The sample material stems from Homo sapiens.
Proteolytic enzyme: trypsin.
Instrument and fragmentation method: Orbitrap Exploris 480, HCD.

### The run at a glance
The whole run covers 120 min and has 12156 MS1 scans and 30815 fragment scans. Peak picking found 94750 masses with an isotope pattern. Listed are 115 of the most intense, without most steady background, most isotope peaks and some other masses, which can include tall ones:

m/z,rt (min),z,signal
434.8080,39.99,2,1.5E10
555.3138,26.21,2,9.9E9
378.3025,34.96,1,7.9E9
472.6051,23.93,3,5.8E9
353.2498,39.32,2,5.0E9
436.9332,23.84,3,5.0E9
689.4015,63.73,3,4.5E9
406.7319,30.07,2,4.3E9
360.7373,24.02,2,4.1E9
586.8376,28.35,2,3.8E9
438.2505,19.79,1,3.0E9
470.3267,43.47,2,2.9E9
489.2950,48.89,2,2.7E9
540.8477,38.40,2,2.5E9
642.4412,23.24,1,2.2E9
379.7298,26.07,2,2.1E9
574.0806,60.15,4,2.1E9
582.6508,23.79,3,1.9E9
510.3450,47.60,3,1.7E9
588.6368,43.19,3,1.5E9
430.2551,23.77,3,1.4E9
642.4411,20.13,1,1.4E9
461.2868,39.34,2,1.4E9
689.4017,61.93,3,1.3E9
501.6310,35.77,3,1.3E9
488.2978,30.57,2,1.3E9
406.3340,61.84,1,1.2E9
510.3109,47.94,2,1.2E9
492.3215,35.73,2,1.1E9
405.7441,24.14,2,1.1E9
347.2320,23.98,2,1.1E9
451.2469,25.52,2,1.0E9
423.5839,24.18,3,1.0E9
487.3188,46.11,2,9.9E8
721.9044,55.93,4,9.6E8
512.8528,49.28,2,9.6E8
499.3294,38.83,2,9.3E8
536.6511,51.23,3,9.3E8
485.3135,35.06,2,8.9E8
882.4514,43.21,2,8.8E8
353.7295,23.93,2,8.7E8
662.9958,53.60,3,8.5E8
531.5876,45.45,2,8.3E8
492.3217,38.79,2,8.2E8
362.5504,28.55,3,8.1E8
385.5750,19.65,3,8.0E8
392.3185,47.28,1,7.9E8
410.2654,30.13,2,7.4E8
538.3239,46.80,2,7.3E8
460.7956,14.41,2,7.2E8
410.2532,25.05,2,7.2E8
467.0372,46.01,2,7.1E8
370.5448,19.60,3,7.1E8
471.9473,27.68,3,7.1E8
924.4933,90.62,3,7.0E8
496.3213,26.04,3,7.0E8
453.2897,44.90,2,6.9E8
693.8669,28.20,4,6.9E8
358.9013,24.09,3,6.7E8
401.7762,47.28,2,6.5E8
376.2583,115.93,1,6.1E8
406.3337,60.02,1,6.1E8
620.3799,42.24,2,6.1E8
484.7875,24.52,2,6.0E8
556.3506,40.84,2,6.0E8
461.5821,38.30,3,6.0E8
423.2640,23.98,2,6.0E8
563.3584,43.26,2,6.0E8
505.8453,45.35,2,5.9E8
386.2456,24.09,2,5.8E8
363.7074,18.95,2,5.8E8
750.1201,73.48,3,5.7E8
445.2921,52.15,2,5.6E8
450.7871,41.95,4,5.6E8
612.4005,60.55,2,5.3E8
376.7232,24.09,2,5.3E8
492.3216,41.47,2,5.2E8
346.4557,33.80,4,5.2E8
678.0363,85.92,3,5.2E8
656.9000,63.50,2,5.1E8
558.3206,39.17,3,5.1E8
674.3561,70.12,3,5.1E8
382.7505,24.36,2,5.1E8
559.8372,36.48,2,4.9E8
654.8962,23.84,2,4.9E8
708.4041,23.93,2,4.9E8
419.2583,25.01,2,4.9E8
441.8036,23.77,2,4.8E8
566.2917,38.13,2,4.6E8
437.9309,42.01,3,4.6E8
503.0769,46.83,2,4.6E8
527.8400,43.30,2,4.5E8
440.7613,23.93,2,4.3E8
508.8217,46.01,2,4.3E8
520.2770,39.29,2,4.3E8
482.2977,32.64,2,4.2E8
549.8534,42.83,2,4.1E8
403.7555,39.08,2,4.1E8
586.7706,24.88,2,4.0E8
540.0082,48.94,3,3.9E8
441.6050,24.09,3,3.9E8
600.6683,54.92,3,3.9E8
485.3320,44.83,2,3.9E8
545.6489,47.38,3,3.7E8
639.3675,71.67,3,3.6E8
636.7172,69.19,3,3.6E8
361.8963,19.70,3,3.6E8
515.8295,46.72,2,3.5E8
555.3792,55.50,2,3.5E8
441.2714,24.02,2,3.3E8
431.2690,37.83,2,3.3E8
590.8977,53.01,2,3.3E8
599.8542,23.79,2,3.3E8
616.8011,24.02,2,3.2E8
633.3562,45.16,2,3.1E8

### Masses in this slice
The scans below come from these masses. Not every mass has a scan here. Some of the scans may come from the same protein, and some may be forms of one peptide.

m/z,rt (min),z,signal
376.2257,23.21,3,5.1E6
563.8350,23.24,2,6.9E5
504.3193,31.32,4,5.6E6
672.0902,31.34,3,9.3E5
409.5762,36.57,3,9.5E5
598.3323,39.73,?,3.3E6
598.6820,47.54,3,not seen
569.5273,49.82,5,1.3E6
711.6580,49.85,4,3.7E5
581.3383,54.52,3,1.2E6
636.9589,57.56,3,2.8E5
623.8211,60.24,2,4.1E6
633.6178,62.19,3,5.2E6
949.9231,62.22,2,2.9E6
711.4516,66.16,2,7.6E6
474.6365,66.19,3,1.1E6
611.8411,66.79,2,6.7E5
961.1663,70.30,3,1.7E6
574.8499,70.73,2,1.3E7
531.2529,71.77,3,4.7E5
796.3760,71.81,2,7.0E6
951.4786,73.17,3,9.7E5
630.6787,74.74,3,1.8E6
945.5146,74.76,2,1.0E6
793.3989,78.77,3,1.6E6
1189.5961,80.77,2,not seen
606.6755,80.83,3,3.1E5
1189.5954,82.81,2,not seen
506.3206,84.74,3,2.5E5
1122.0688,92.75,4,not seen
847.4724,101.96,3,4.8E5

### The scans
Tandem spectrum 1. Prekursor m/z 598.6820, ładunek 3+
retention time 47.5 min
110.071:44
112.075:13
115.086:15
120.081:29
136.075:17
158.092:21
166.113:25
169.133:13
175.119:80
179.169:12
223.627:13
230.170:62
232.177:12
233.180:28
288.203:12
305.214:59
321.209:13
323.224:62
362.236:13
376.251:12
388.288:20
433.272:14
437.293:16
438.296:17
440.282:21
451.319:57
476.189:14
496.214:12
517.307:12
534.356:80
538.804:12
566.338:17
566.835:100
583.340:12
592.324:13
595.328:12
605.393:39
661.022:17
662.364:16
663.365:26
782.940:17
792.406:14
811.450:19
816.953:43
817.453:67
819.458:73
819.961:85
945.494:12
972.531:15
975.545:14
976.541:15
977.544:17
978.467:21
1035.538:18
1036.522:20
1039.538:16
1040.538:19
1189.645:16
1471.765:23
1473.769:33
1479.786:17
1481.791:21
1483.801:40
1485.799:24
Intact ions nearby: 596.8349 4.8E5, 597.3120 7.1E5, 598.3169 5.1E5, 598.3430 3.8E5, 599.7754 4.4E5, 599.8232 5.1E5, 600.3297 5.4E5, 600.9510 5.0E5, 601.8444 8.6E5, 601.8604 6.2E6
Peak assignments: -
Candidate: no peptide assigned

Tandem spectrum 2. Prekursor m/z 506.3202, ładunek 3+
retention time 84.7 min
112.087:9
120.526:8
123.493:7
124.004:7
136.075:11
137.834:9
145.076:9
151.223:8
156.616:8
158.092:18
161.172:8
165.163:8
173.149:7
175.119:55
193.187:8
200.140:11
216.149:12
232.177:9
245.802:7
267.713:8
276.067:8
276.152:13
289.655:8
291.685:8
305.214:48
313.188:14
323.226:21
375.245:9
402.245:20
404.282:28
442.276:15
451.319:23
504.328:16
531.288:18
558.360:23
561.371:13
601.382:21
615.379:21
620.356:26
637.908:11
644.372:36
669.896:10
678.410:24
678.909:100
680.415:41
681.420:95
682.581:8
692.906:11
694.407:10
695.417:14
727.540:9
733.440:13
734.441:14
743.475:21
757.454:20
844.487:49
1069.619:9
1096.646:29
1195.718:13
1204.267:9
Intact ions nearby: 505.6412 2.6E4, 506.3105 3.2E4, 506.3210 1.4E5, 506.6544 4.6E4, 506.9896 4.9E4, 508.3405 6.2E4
Peak assignments: immonium R-NH3 (112.087); y1-NH3 (158.092); y1 (175.119); whole tag (305.214); y3 (402.245); b1 (404.282); y4 (531.288); b7^2+ (558.360); b8^2+ (615.379); y5 (644.372); b4-NH3 (743.475); y6 (757.454); y7 (844.487); y9-NH3 (1096.646)
Candidate: (tmtpro)-VLRSILENLR
Certainty: 99%

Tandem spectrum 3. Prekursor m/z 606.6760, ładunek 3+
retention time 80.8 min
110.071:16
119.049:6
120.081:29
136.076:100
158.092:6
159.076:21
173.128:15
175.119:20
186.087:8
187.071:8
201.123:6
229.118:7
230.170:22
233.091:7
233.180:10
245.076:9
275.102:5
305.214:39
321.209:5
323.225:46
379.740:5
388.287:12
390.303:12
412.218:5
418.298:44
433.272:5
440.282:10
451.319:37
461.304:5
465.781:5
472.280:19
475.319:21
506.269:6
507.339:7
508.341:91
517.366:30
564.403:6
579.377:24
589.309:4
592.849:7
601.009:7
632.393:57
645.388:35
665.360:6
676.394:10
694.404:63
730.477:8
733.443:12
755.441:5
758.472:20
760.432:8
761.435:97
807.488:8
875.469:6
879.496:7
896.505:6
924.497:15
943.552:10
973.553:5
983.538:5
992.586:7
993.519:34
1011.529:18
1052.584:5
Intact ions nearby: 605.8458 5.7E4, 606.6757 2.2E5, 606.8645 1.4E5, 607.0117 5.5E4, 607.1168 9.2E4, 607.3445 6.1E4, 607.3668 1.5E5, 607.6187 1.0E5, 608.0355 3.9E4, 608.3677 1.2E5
Peak assignments: immonium Y (136.076); int N(deam)A-CO (159.076); int SL-CO (173.128); int N(deam)A (187.071); int SL (201.123); int LN(deam) (229.118); int DE (245.076); whole tag (305.214); a1 (390.303); b1 (418.298); y1 (451.319); y2 (508.341); b2 (517.366); y3 (579.377); b3 (632.393); y4-H2O (676.394); y4 (694.404); a4 (733.443); b4 (761.435); y5 (807.488); a5 (896.505); b5 (924.497); a6 (983.538); b6-H2O (993.519); b6 (1011.529)
Candidate: (tmtpro)-LVDEYSLN(deam)AGK(tmtpro)
Certainty: 99%

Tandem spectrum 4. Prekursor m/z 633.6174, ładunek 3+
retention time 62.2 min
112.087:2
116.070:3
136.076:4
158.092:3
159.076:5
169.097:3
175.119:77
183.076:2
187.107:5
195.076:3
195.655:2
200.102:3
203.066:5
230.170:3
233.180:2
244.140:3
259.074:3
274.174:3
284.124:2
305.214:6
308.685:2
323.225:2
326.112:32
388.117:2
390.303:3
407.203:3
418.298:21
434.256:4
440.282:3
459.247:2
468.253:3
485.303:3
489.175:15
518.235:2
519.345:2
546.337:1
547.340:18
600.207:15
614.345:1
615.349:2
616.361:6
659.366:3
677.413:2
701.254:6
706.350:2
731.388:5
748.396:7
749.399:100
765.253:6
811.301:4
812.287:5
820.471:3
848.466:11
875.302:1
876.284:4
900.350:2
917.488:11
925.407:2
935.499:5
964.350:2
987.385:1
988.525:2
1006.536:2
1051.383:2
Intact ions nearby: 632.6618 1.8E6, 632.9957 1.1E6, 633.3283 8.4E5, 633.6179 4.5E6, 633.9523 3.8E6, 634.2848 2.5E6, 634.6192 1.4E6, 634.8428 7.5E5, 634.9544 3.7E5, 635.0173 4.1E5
Peak assignments: immonium R-NH3 (112.087); immonium Y (136.076); y1-NH3 (158.092); int SA (159.076); int VS-H2O (169.097); y1 (175.119); int VS (187.107); int AQ (200.102); int SD (203.066); whole tag (305.214); y2 (326.112); a1 (390.303); b1 (418.298); y3 (489.175); a2 (519.345); b2 (547.340); y4-H2O (600.207); b3-H2O (616.361); y5-CH4SO (701.254); b4-H2O (731.388); b4 (749.399); y5 (765.253); a5 (820.471); b5 (848.466); y6-H2O (875.302); y6-NH3 (876.284); y7-CH4SO (900.350); b6-H2O (917.488); b6 (935.499); y7 (964.350); y8-CH4SO (987.385); b7-H2O (988.525); b7 (1006.536); y8 (1051.383)
Candidate: (tmtpro)-LESDVSAQM(ox)EYC(triox)R
Certainty: 90%

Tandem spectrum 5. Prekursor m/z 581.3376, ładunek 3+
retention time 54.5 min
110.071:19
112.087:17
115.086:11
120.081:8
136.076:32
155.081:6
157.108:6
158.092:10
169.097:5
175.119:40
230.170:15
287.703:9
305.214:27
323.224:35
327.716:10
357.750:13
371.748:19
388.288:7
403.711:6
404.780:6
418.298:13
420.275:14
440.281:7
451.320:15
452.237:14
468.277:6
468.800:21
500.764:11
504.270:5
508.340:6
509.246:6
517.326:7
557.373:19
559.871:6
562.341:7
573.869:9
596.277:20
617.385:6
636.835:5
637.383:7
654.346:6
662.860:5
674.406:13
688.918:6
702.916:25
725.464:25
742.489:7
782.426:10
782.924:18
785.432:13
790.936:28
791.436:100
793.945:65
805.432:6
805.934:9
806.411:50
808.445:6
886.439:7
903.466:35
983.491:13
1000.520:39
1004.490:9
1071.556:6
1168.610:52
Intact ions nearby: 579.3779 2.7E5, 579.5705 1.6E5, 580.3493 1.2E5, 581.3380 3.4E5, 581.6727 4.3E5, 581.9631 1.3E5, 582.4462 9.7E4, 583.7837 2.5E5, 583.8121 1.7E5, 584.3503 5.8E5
Peak assignments: immonium R-NH3 (112.087); immonium Y (136.076); y1-H2O (157.108); y1-NH3 (158.092); int PA (169.097); y1 (175.119); b2^2+ (287.703); whole tag (305.214); b3-NH3^2+ (327.716); b4^2+ (371.748); y8^2+ (403.711); b1 (418.298); b5^2+ (420.275); y9^2+ (452.237); b6^2+ (468.800); y10^2+ (500.764); y5 (509.246); b7^2+ (517.326); b2-NH3 (557.373); b8^2+ (573.869); y6 (596.277); b9^2+ (617.385); b10-NH3^2+ (637.383); y13-NH3^2+ (654.346); y13^2+ (662.860); b11^2+ (674.406); b12^2+ (702.916); b4-NH3 (725.464); b4 (742.489); y8 (806.411); y9-NH3 (886.439); y9 (903.466); y10-NH3 (983.491); y10 (1000.520); y11 (1071.556); y12 (1168.610)
Candidate: (tmtpro)-LRPAPPPISGGGYR
Certainty: 99%

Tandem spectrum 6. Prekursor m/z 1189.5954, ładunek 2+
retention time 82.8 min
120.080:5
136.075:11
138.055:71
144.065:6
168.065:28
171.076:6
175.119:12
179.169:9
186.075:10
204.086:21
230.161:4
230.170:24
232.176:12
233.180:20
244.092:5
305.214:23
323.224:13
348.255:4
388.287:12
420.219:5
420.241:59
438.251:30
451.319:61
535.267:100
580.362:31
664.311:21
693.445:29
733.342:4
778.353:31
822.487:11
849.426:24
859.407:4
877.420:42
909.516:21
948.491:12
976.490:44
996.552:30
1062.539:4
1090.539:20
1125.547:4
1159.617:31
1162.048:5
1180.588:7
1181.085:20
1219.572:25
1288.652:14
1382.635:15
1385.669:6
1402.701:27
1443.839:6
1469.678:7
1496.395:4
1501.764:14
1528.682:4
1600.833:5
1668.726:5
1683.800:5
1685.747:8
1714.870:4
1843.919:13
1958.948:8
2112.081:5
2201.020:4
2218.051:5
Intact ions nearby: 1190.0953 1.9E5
Peak assignments: immonium Y (136.075); int EN (244.092); whole tag (305.214); b1 (420.241); y1 (451.319); b2 (535.267); y2 (580.362); b3 (664.311); y3 (693.445); b4 (778.353); y4 (822.487); y12-NH3^2+ (849.426); b5-H2O (859.407); b5 (877.420); y5 (909.516); a6 (948.491); b6 (976.490); y6 (996.552); a7 (1062.539); b7 (1090.539); y7 (1159.617); precursor-H2O^2+ (1180.588); precursor-NH3^2+ (1181.085); b8 (1219.572); y8 (1288.652); b9 (1382.635); y9-NH3 (1385.669); y9 (1402.701); b10 (1469.678); y10 (1501.764); y11 (1600.833); b12-NH3 (1668.726); b12 (1685.747); y12 (1714.870); y13 (1843.919); y14 (1958.948)
Candidate: (tmtpro)-DN(deam)ENVVNEYSSELEK(tmtpro)
Certainty: 99%

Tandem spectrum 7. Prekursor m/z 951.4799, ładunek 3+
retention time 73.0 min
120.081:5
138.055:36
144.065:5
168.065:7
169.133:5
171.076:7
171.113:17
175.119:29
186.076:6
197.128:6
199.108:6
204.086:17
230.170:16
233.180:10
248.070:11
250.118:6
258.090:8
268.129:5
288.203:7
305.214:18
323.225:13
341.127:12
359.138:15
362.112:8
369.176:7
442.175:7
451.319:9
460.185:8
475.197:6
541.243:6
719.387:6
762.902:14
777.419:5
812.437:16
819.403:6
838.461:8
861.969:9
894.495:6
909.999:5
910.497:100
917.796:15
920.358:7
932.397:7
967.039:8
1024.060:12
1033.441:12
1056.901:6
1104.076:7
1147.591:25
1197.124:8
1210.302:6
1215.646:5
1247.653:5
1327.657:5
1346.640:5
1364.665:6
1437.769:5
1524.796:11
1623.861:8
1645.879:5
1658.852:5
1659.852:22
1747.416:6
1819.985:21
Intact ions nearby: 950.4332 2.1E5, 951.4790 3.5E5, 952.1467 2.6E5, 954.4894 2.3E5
Peak assignments: int PV-CO (169.133); a2 (171.113); y1 (175.119); int PV (197.128); b2 (199.108); int SC(cam) (248.070); int PC(cam) (258.090); y2 (288.203); whole tag (305.214); b3-H2O (341.127); b3 (359.138); int SC(cam)N (362.112); b4-H2O (442.175); b4 (460.185); int SC(cam)NI (475.197); b5-H2O (541.243); y9^2+ (719.387); y10^2+ (762.902); y11^2+ (812.437); y6 (819.403); y12^2+ (861.969); y13^2+ (910.497); y21^3+ (917.796); b8 (920.358); y14^2+ (967.039); y15^2+ (1024.060); b9 (1033.441); y16^2+ (1104.076); y17^2+ (1147.591); y18^2+ (1197.124); y19^2+ (1247.653); y20^2+ (1327.657); y9 (1437.769); y10 (1524.796); y11 (1623.861); y13 (1819.985)
Candidate: TPC(cam)TVSC(cam)NIPVVSGK(tmtpro)EC(cam)EEIIR
Certainty: 99%

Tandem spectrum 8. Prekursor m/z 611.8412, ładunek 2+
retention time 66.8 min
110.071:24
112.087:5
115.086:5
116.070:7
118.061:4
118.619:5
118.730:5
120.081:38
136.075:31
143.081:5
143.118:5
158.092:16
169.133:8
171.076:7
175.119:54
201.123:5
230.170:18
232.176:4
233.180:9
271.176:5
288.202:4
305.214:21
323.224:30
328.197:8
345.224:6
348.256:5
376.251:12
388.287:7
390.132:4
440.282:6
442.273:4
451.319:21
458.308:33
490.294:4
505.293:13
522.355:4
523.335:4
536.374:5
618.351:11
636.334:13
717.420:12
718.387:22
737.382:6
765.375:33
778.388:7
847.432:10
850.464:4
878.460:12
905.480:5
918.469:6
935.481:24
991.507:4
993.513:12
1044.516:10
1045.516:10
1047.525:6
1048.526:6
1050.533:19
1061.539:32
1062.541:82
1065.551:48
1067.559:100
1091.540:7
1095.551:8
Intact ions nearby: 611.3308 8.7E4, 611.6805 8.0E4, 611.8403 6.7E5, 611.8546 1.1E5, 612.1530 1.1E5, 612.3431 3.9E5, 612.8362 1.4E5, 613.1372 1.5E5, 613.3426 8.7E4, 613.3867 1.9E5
Peak assignments: immonium R-NH3 (112.087); y1-NH3 (158.092); y1 (175.119); y2-NH3 (271.176); y2 (288.202); whole tag (305.214); y3-NH3 (328.197); y3 (345.224); a1 (348.256); b1 (376.251); int EME (390.132); y4 (458.308); b2 (505.293); b3 (636.334); y6 (718.387); a4 (737.382); b4 (765.375); y7 (847.432); a5 (850.464); b5 (878.460); b6 (935.481)
Candidate: (tmtpro)-AEMELGLR
Certainty: 99%

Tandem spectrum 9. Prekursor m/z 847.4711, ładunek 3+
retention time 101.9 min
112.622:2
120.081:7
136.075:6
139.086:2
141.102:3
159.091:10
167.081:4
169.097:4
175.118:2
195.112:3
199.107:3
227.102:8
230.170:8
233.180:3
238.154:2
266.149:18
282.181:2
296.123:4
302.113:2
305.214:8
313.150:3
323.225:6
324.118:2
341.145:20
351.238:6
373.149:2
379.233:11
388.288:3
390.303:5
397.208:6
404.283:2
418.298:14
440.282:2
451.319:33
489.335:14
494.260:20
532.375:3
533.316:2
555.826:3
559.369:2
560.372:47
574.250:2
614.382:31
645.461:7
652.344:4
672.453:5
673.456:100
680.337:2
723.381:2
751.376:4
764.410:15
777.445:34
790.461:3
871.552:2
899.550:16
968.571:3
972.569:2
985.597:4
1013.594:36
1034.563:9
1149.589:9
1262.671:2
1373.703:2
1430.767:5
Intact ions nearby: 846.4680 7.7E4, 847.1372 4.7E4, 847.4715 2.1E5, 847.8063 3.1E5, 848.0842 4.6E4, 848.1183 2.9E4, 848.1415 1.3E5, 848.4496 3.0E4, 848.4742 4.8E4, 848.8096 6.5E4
Peak assignments: immonium Y (136.075); int PA-CO (141.102); immonium W (159.091); int PA (169.097); int PP (195.112); int PE-CO (199.107); int PE (227.102); int PPA (266.149); int ALP (282.181); int DW (302.113); whole tag (305.214); int PEN (341.145); int DWA (373.149); int PPAI (379.233); a1 (390.303); int PAID (397.208); b1 (418.298); y1 (451.319); b2 (489.335); int PPAID (494.260); a3 (532.375); b3 (560.372); y2 (614.382); a4 (645.461); b4 (673.456); int PPAIDW (680.337); y10^2+ (764.410); y3 (777.445); a6 (871.552); b6 (899.550); a7 (985.597); b7 (1013.594); y5 (1034.563); y6 (1149.589); y7 (1262.671); y9 (1430.767)
Candidate: (tmtpro)-LAALPENPPAIDWAYYK(tmtpro)
Certainty: 99%

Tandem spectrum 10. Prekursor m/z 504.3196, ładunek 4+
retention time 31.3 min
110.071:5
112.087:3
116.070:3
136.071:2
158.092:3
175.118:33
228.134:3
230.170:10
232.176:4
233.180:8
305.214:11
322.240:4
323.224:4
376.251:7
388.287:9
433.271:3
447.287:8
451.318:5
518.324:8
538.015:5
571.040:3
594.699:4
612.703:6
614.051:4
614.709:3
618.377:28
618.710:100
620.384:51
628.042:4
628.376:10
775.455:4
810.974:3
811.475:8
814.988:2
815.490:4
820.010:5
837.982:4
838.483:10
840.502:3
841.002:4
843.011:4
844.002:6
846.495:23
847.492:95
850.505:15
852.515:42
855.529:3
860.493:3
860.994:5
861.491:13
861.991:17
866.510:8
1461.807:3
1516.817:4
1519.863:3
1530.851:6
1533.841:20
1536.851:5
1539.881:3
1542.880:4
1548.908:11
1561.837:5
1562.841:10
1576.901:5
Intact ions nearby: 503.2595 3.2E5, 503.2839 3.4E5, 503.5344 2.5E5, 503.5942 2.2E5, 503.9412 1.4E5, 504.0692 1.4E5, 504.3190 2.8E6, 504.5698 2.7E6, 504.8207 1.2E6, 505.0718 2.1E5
Peak assignments: immonium R-NH3 (112.087); y1-NH3 (158.092); y1 (175.118); whole tag (305.214); b1 (376.251); b2 (447.287); b3 (518.324); b7^3+ (538.015); b8^3+ (571.040); b9^3+ (614.051); y9^2+ (820.010)
Candidate: (tmtpro)-AAATQK(tmtpro)K(tmtpro)VER
Certainty: 90%

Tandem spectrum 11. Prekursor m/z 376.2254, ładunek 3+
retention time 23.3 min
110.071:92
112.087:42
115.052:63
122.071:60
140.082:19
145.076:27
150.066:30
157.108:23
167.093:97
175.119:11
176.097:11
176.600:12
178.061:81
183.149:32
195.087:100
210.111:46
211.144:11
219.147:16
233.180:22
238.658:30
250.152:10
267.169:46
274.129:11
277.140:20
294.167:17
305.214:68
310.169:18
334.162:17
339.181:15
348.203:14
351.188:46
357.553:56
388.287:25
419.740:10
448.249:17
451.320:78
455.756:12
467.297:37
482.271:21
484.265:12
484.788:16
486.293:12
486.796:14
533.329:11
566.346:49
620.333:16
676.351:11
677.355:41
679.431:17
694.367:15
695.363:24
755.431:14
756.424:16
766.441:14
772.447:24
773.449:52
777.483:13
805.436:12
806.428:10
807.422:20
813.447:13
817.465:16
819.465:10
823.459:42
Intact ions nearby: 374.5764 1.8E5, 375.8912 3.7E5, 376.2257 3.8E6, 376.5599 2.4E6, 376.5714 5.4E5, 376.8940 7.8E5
Peak assignments: immonium H (110.071); immonium R-NH3 (112.087); a2 (167.093); b3^2+ (176.097); b2 (195.087); whole tag (305.214); b3-NH3 (334.162); b3 (351.188); y1 (451.320); int RPLD (482.271); y2 (566.346); b6 (676.351); y3 (679.431)
Candidate: GHRPLDK(tmtpro)
Certainty: 95%

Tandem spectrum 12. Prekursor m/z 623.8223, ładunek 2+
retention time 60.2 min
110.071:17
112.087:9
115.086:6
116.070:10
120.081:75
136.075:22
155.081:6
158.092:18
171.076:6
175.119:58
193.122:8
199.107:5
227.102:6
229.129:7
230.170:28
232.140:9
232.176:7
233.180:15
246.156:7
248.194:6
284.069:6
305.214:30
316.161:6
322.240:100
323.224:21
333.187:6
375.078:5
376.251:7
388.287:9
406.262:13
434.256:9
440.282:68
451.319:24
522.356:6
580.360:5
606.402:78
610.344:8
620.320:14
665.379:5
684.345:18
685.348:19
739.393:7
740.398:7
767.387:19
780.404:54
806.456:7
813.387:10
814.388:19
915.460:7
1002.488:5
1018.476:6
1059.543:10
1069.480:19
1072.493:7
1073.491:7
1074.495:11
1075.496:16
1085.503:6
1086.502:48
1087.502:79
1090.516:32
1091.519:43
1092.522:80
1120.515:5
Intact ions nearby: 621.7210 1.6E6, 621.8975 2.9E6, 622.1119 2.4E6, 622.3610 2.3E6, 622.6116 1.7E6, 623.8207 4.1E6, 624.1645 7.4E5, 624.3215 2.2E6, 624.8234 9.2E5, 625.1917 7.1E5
Peak assignments: immonium R-NH3 (112.087); immonium F (120.081); y1-NH3 (158.092); y1 (175.119); y2-NH3 (229.129); y2 (246.156); whole tag (305.214); y3-NH3 (316.161); y3 (333.187); a1 (406.262); b1 (434.256); b3 (620.320); y6 (684.345); a4 (739.393); b4 (767.387); y7 (813.387)
Candidate: (tmtpro)-EEGFFSAR
Certainty: 99%

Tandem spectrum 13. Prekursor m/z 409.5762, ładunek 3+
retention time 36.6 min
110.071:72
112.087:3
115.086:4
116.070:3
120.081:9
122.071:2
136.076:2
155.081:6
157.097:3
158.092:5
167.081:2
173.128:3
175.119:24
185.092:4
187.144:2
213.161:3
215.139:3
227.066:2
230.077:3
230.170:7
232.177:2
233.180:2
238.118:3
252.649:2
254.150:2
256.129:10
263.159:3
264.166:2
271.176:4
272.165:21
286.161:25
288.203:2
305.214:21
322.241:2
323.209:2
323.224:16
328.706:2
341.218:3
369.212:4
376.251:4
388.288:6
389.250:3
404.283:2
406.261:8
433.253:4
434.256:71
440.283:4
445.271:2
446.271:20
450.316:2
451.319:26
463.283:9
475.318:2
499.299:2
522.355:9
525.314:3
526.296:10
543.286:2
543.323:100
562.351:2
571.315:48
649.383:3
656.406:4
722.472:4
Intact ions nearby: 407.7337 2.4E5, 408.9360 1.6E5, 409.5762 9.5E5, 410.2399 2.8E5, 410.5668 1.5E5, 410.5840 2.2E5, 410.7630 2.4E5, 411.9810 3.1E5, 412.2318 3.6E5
Peak assignments: immonium H (110.071); immonium R-NH3 (112.087); int PG (155.081); y1-NH3 (158.092); y1 (175.119); int TL-CO (187.144); int TL (215.139); int PGT-H2O (238.118); int PGT (256.129); y5-H2O^2+ (263.159); y2-NH3 (271.176); y5^2+ (272.165); b2^2+ (286.161); y2 (288.203); whole tag (305.214); y6^2+ (328.706); int IPGT (369.212); y3 (389.250); a1 (406.261); b1 (434.256); y4 (446.271); y5-H2O (525.314); y5-NH3 (526.296); y5 (543.323); b2 (571.315); y6 (656.406)
Candidate: (tmtpro)-EHIPGTLR
Certainty: 99%

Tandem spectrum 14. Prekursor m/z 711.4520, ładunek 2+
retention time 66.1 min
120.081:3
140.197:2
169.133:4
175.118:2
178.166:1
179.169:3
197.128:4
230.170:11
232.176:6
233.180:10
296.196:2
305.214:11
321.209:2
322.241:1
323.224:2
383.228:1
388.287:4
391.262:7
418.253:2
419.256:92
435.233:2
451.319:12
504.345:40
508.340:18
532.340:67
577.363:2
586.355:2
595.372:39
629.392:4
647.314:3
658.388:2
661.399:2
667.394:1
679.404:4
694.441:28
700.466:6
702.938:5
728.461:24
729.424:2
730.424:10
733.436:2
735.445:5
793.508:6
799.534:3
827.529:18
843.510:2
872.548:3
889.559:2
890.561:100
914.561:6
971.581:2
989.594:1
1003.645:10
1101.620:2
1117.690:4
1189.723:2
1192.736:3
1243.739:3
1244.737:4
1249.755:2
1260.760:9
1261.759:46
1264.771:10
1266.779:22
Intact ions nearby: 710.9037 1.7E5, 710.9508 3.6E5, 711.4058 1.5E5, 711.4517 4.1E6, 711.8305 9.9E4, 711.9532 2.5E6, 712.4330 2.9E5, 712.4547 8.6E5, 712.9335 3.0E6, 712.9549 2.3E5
Peak assignments: int PV-CO (169.133); int PV (197.128); int PVV (296.196); whole tag (305.214); int PVVS (383.228); a1 (391.262); b1 (419.256); y1 (451.319); a2 (504.345); y2 (508.340); b2 (532.340); y3-H2O (577.363); y3 (595.372); b3 (629.392); y4 (694.441); a4 (700.466); precursor-NH3^2+ (702.938); b4 (728.461); y5 (793.508); a5 (799.534); b5 (827.529); y6-H2O (872.548); y6 (890.561); b6 (914.561); b7 (971.581); y7 (1003.645)
Candidate: (tmtpro)-NIPVVSGK(tmtpro)
Certainty: 99%

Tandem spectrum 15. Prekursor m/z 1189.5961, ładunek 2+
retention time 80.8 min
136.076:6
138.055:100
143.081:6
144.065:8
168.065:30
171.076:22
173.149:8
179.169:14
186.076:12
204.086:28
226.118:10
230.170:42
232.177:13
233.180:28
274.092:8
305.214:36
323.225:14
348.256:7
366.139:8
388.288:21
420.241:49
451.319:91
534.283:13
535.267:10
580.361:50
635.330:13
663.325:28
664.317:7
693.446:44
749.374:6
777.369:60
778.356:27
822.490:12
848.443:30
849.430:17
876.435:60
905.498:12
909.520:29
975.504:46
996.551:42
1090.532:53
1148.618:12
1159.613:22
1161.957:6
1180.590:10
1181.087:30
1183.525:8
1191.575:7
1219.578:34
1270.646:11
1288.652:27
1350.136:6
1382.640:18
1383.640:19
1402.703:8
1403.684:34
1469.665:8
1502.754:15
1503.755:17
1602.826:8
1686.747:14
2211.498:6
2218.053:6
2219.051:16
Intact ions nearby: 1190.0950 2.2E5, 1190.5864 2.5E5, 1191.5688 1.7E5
Same precursor as scan 6, but 2 min earlier. A modification may sit on another residue here, which would move the fragments between the two sites. Shared peaks include that scan's y1, y2, y3, y4, y5, y6, y7 and y8.
Peak assignments: immonium Y (136.076); whole tag (305.214); b1 (420.241); y1 (451.319); b2 (534.283); y2 (580.361); a3 (635.330); b3 (663.325); y3 (693.446); a4 (749.374); b4 (777.369); y4 (822.490); a5 (848.443); y12-H2O^2+ (849.430); b5 (876.435); y5 (909.520); b6 (975.504); y6 (996.551); b7 (1090.532); y7 (1159.613); precursor-H2O^2+ (1180.590); precursor-NH3^2+ (1181.087); a8 (1191.575); b8 (1219.578); y8-H2O (1270.646); y8 (1288.652); b9 (1382.640); b9 M+1 (1383.640); y9 (1403.684); b10 (1469.665); y10 (1502.754); y10 M+1 (1503.755)
Candidate: (tmtpro)-DNENVVN(deam)EYSSELEK(tmtpro)
Certainty: 99%

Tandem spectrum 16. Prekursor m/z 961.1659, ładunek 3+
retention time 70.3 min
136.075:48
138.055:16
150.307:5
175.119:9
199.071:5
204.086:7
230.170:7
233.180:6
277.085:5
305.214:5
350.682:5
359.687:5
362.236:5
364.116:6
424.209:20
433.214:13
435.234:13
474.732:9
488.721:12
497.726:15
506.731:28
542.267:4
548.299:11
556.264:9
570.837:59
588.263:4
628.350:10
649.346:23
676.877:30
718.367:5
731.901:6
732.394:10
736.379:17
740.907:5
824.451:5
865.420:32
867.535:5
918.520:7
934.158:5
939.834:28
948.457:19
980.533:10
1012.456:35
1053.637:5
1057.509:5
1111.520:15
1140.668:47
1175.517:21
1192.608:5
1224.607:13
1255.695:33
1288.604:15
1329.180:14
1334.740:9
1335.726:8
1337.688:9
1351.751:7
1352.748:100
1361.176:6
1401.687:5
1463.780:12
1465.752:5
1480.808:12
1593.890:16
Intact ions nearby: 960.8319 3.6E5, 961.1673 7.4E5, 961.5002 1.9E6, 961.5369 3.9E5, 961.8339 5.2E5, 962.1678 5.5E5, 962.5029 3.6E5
Peak assignments: immonium Y (136.075); y1 (175.119); int EM(ox) (277.085); whole tag (305.214); b1 (362.236); int SEM(ox) (364.116); y3 (435.234); b3 (548.299); y7^2+ (570.837); y8^2+ (628.350); b4 (649.346); y9^2+ (676.877); b5-H2O (718.367); y10-H2O^2+ (731.901); y10-NH3^2+ (732.394); b5 (736.379); y10^2+ (740.907); b6 (865.420); y4 (867.535); int PDSSVK(tmtpro) (918.520); precursor-CH4SO^3+ (939.834); b7-CH4SO (948.457); b7 (1012.456); y6 (1053.637); b8-CH4SO (1111.520); y7 (1140.668); b8 (1175.517); b9-CH4SO (1224.607); y8 (1255.695); b9 (1288.604); y9-H2O (1334.740); y9-NH3 (1335.726); b10-CH4SO (1337.688); y9 (1352.748); b10 (1401.687); y10-NH3 (1463.780); b11-CH4SO (1465.752); y10 (1480.808); y11 (1593.890)
Candidate: (tmtpro)-GGETSEM(ox)YLIQPDSSVK(tmtpro)PYR
Certainty: 99%

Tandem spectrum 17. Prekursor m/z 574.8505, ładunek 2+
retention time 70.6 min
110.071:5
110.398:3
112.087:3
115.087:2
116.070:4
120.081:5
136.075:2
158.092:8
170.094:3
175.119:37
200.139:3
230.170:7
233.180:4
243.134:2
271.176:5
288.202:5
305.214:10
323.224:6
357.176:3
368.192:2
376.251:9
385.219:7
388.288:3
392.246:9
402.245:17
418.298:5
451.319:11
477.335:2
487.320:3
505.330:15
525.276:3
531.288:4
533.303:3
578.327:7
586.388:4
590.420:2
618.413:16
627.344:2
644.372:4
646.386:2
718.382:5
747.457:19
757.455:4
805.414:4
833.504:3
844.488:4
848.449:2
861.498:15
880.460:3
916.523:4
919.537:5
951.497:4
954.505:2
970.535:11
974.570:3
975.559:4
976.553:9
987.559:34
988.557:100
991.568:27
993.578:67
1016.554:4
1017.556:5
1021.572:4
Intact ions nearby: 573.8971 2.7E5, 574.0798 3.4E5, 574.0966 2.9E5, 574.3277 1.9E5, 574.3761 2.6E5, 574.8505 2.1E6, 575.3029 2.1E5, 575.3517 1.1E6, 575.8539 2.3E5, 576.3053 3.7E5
Against scan 2, this peptide measures about 368.25 Da lighter. Recurring here: that scan's y1, y3, y4, y5 and y6.
Peak assignments: immonium R-NH3 (112.087); y1-NH3 (158.092); y1 (175.119); y2-NH3 (271.176); y2 (288.202); whole tag (305.214); int LEN (357.176); y3-NH3 (385.219); b1 (392.246); y3 (402.245); a2 (477.335); b2-H2O (487.320); b2 (505.330); y4 (531.288); a3 (590.420); b3 (618.413); y5-NH3 (627.344); y5 (644.372); b4 (747.457); y6 (757.455); a5 (833.504); b5 (861.498)
Candidate: (tmtpro)-SILENLR
Certainty: 99%

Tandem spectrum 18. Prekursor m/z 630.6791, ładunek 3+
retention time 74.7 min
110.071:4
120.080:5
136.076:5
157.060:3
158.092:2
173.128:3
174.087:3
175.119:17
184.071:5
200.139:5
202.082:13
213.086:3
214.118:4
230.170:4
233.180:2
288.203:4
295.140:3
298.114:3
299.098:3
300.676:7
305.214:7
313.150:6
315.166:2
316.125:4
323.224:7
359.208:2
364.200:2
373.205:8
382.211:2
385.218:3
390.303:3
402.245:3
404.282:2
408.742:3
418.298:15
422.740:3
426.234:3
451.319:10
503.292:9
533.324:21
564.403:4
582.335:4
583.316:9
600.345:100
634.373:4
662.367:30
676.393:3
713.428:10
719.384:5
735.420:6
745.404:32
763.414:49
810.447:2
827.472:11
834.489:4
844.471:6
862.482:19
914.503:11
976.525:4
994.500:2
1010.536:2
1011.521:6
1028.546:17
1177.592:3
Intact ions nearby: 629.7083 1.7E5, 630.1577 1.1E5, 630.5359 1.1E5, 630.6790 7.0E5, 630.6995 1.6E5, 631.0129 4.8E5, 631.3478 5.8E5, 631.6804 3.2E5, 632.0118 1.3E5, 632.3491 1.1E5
Peak assignments: y1-NH3 (158.092); int NS-CO (174.087); y1 (175.119); int NS-H2O (184.071); int NS (202.082); int VN (214.118); y2 (288.203); int PTN-H2O (295.140); int NSN-H2O (298.114); y5^2+ (300.676); whole tag (305.214); int PTN (313.150); int TVN (315.166); int NSN (316.125); y3-NH3 (385.218); a1 (390.303); y3 (402.245); b1 (418.298); int NIPT (426.234); y4 (503.292); b2 (533.324); y5-H2O (582.335); y5-NH3 (583.316); y5 (600.345); a3 (634.373); b3 (662.367); y6 (713.428); a4 (735.420); b4-H2O (745.404); b4 (763.414); y7-NH3 (810.447); y7 (827.472); a5 (834.489); b5-H2O (844.471); b5 (862.482); y8 (914.503); b6 (976.525); y9-H2O (1010.536); y9-NH3 (1011.521); y9 (1028.546); b8 (1177.592)
Candidate: (tmtpro)-IDETVNSNIPTNLR
Certainty: 99%

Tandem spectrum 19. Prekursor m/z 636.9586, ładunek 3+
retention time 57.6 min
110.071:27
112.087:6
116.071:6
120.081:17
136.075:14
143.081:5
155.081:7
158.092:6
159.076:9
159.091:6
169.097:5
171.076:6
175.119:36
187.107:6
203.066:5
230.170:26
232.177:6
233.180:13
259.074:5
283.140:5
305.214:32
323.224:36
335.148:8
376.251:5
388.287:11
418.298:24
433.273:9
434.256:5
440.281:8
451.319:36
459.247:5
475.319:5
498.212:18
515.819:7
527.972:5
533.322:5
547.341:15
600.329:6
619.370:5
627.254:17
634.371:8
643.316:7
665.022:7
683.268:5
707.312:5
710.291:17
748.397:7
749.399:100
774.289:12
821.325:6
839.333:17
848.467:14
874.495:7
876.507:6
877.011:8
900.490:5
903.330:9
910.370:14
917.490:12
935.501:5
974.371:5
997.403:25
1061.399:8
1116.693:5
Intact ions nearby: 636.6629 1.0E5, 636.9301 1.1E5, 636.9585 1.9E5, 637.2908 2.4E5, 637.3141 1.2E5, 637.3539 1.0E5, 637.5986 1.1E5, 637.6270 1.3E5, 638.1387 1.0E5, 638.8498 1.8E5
Relative to scan 4, this peptide measures about 10.02 Da heavier. The peaks in common include that scan's b1, b2, b4, b5, b6 and y1. Shifted by that mass: that scan's y7 to 974.371, y8 to 1061.399.
Peak assignments: immonium R-NH3 (112.087); immonium Y (136.075); y1-NH3 (158.092); y1 (175.119); whole tag (305.214); y2 (335.148); b1 (418.298); y3 (498.212); b2 (547.341); y4 (627.254); b3 (634.371); y5-CH4SO (710.291); b4 (749.399); y5 (774.289); y6-CH4SO (839.333); b5 (848.467); y6 (903.330); y7-CH4SO (910.370); b6-H2O (917.490); b6 (935.501); y7 (974.371); y8-CH4SO (997.403); y8 (1061.399)
Candidate: (tmtpro)-LESDVSAQ(deam)M(ox)EYC(cam)R
Certainty: 99%

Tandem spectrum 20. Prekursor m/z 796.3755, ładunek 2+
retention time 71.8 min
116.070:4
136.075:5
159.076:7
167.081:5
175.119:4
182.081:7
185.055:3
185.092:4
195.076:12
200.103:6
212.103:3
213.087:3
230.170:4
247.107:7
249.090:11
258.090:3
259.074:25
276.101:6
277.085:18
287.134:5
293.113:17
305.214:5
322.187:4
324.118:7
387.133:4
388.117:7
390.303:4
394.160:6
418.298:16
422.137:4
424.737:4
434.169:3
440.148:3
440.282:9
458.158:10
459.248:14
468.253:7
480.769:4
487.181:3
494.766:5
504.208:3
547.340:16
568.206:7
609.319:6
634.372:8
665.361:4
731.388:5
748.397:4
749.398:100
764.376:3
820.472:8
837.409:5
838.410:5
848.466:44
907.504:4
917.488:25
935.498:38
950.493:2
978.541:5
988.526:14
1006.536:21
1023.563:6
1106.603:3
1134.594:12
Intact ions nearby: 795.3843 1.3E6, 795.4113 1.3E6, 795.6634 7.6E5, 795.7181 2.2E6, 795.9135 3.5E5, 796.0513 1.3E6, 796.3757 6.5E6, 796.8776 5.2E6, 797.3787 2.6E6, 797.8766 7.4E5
Compared with scan 4, this peptide measures about 307.09 Da lighter. Shared peaks include that scan's b1, b2, b4, b5, b6 and b7. Shifted by that mass: that scan's y3 to 182.081 (y1 here), y5 to 458.158 (y3 here).
Peak assignments: immonium Y (136.075); int SA (159.076); y1 (182.081); int AQ (200.103); int M(ox)E-CO (249.090); int M(ox)E-H2O (259.074); int QM(ox) (276.101); int M(ox)E (277.085); int SAQ (287.134); y2-H2O (293.113); whole tag (305.214); a1 (390.303); y3-CH4SO (394.160); b1 (418.298); int SAQM(ox) (434.169); y3-H2O (440.148); y3 (458.158); b2 (547.340); y4-H2O (568.206); b3 (634.372); b4-H2O (731.388); b4 (749.398); precursor-CH4SO^2+ (764.376); a5 (820.472); b5 (848.466); a6 (907.504); b6-H2O (917.488); b6 (935.498); a7 (978.541); b7-H2O (988.526); b7 (1006.536); a8 (1106.603); b8 (1134.594)
Candidate: (tmtpro)-LESDVSAQM(ox)EY
Certainty: 99%

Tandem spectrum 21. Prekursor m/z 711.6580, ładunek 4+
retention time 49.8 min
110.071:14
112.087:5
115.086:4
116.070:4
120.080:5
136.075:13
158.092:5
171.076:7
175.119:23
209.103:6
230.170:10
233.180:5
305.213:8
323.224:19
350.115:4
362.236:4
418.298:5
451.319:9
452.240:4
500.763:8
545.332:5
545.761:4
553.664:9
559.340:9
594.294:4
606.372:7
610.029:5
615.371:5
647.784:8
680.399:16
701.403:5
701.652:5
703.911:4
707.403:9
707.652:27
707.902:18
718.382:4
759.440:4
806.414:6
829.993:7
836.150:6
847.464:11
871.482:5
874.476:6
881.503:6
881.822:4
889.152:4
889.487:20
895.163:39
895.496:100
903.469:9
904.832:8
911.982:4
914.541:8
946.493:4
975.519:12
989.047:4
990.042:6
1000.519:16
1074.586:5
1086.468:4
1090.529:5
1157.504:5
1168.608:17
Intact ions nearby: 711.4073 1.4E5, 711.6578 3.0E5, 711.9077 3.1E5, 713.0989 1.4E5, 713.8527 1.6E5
Relative to scan 5, the neutral mass is about 1101.61 Da heavier. The peaks in common include scan 5's y1, y8, y9, y9^2+, y10, y10^2+ and y12.
Peak assignments: immonium R-NH3 (112.087); immonium Y (136.075); y1-NH3 (158.092); y1 (175.119); whole tag (305.213); y9^2+ (452.240); y10^2+ (500.763); b9^3+ (559.340); b11^3+ (615.371); b7^2+ (703.911); precursor-NH3^4+ (707.403); precursor-NH3^4+ M+1 (707.652); precursor-NH3^4+ M+2 (707.902); y8 (806.414); b9-NH3^2+ (829.993); b19^3+ (836.150); y9 (903.469); y10 (1000.519); y12 (1168.608)
Candidate: (tmtpro)-K(tmtpro)REEAPSLRPAPPPISGGGYR
Certainty: 90%

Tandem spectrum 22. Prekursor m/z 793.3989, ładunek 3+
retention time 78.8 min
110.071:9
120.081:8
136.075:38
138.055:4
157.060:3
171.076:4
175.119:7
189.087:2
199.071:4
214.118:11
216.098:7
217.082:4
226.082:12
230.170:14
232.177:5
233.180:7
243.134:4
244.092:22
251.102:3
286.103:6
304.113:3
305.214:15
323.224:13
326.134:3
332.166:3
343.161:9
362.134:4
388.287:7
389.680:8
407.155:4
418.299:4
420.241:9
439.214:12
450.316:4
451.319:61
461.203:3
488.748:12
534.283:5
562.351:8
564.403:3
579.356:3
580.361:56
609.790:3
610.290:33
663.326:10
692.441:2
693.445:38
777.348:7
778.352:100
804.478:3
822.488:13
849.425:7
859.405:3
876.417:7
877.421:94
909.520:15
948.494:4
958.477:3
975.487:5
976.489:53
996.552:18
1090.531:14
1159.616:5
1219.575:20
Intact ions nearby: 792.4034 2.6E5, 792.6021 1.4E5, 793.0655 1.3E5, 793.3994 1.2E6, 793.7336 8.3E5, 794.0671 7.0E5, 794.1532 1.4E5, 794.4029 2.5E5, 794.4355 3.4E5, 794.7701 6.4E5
The same neutral mass as scan 6, at another charge, but 4 min earlier. A modification may sit on another residue here, which would move the fragments between the two sites. Shared peaks include that scan's b8, y1, y2, y3, y4, y5, y6 and y7.
Peak assignments: immonium Y (136.075); int SE-CO (189.087); int SE-H2O (199.071); int VN (214.118); int NE-CO (216.098); int SE (217.082); int NE-H2O (226.082); int EL (243.134); int NE (244.092); int YS (251.102); int SSE-H2O (286.103); int SSE (304.113); whole tag (305.214); int VNE (343.161); int NEY (407.155); b1 (420.241); y1 (451.319); b2 (534.283); y2-H2O (562.351); y2 (580.361); b3 (663.326); y3 (693.445); b4 (778.352); y4-H2O (804.478); y4 (822.488); y12-H2O^2+ (849.425); b5-H2O (859.405); b5 (877.421); y5 (909.520); a6 (948.494); b6-H2O (958.477); b6 (976.489); y6 (996.552); b7 (1090.531); y7 (1159.616); b8 (1219.575)
Candidate: (tmtpro)-DNEN(deam)VVNEYSSELEK(tmtpro)
Certainty: 99%

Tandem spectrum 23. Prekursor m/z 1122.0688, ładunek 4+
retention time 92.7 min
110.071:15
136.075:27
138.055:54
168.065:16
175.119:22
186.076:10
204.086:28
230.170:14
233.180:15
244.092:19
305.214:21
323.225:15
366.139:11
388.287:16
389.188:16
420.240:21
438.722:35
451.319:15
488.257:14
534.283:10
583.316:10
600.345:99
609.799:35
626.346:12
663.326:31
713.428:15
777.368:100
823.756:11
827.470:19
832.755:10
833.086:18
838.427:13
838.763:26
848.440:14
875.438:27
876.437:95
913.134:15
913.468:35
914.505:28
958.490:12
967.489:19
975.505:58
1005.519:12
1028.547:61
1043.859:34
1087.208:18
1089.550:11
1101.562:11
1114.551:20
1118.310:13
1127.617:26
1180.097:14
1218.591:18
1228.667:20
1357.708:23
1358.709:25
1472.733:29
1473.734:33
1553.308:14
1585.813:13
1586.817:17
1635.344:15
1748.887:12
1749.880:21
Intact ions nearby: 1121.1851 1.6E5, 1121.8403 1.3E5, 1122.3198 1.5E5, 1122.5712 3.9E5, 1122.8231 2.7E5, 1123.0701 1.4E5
Compared with scan 18, this peptide measures about 2595.23 Da heavier. Recurring here: scan 18's y1, y5, y6, y7, y8 and y9.
Peak assignments: immonium H (110.071); immonium Y (136.075); y1 (175.119); int NE (244.092); whole tag (305.214); b1 (420.240); b2 (534.283); y5-NH3 (583.316); y5 (600.345); b3 (663.326); y6 (713.428); b4 (777.368); y7 (827.470); b16^3+ (832.755); b16^3+ M+1 (833.086); a5 (848.440); b17^3+ (875.438); b5 (876.437); b18^3+ (913.134); b18^3+ M+1 (913.468); y8 (914.505); b19^3+ (967.489); b6 (975.505); y9 (1028.547); b7 (1089.550); y10 (1127.617); b15^2+ (1180.097); b8 (1218.591); y11 (1228.667); y12 (1357.708); y12 M+1 (1358.709); y13 (1472.733); y13 M+1 (1473.734); y14 (1585.813); y14 M+1 (1586.817); y15 (1748.887); y15 M+1 (1749.880)
Candidate: (tmtpro)-DNENVVNEYSSELEK(tmtpro)HQLYIDETVNSNIPTNLR
Certainty: 99%

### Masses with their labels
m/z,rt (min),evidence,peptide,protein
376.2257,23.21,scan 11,GHRPLDK(tmtpro),FGB
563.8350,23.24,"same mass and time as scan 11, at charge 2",GHRPLDK(tmtpro),FGB
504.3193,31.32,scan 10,(tmtpro)-AAATQK(tmtpro)K(tmtpro)VER,FGB
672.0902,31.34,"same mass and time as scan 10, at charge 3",(tmtpro)-AAATQK(tmtpro)K(tmtpro)VER,FGB
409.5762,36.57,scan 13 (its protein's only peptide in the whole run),(tmtpro)-EHIPGTLR,PDHX (rests on one peptide)
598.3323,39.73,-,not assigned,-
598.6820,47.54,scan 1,not assigned,-
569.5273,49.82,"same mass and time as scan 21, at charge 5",(tmtpro)-K(tmtpro)REEAPSLRPAPPPISGGGYR,FGB
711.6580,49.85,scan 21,(tmtpro)-K(tmtpro)REEAPSLRPAPPPISGGGYR,FGB
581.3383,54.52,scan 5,(tmtpro)-LRPAPPPISGGGYR,FGB
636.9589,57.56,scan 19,(tmtpro)-LESDVSAQ(deam)M(ox)EYC(cam)R,FGB
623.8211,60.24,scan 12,(tmtpro)-EEGFFSAR,FGB
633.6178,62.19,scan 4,(tmtpro)-LESDVSAQM(ox)EYC(triox)R,FGB
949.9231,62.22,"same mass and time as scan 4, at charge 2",(tmtpro)-LESDVSAQM(ox)EYC(triox)R,FGB
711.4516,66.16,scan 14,(tmtpro)-NIPVVSGK(tmtpro),FGB
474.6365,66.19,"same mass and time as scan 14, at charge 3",(tmtpro)-NIPVVSGK(tmtpro),FGB
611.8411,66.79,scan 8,(tmtpro)-AEMELGLR,HK1
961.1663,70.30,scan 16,(tmtpro)-GGETSEM(ox)YLIQPDSSVK(tmtpro)PYR,FGB
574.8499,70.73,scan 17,(tmtpro)-SILENLR,FGB
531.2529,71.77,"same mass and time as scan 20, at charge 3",(tmtpro)-LESDVSAQM(ox)EY,FGB
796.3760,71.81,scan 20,(tmtpro)-LESDVSAQM(ox)EY,FGB
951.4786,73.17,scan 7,TPC(cam)TVSC(cam)NIPVVSGK(tmtpro)EC(cam)EEIIR,FGB
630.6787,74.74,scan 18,(tmtpro)-IDETVNSNIPTNLR,FGB
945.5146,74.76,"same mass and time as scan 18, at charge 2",(tmtpro)-IDETVNSNIPTNLR,FGB
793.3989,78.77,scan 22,(tmtpro)-DNEN(deam)VVNEYSSELEK(tmtpro),FGB
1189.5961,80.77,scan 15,(tmtpro)-DNENVVN(deam)EYSSELEK(tmtpro),FGB
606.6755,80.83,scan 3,(tmtpro)-LVDEYSLN(deam)AGK(tmtpro),HK1
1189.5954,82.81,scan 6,(tmtpro)-DN(deam)ENVVNEYSSELEK(tmtpro),FGB
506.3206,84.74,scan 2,(tmtpro)-VLRSILENLR,FGB
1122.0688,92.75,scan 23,(tmtpro)-DNENVVNEYSSELEK(tmtpro)HQLYIDETVNSNIPTNLR,FGB
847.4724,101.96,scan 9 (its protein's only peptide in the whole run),(tmtpro)-LAALPENPPAIDWAYYK(tmtpro),ATP5PD (rests on one peptide)

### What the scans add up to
- Scans 2, 4, 5, 6, 7, 10, 11, 12, 14, 15, 16, 17, 18, 19, 20, 21, 22 and 23: 15 peptides of Fibrinogen beta chain (FGB, P02675). These scans cover residues 37-72, 78-87, 164-206, 212-246 and 248-267 of its 491 residues.
- Scans 3 and 8: 2 peptides of Hexokinase-1 (HK1, P19367). These scans cover residues 493-500 and 728-738 of its 917 residues.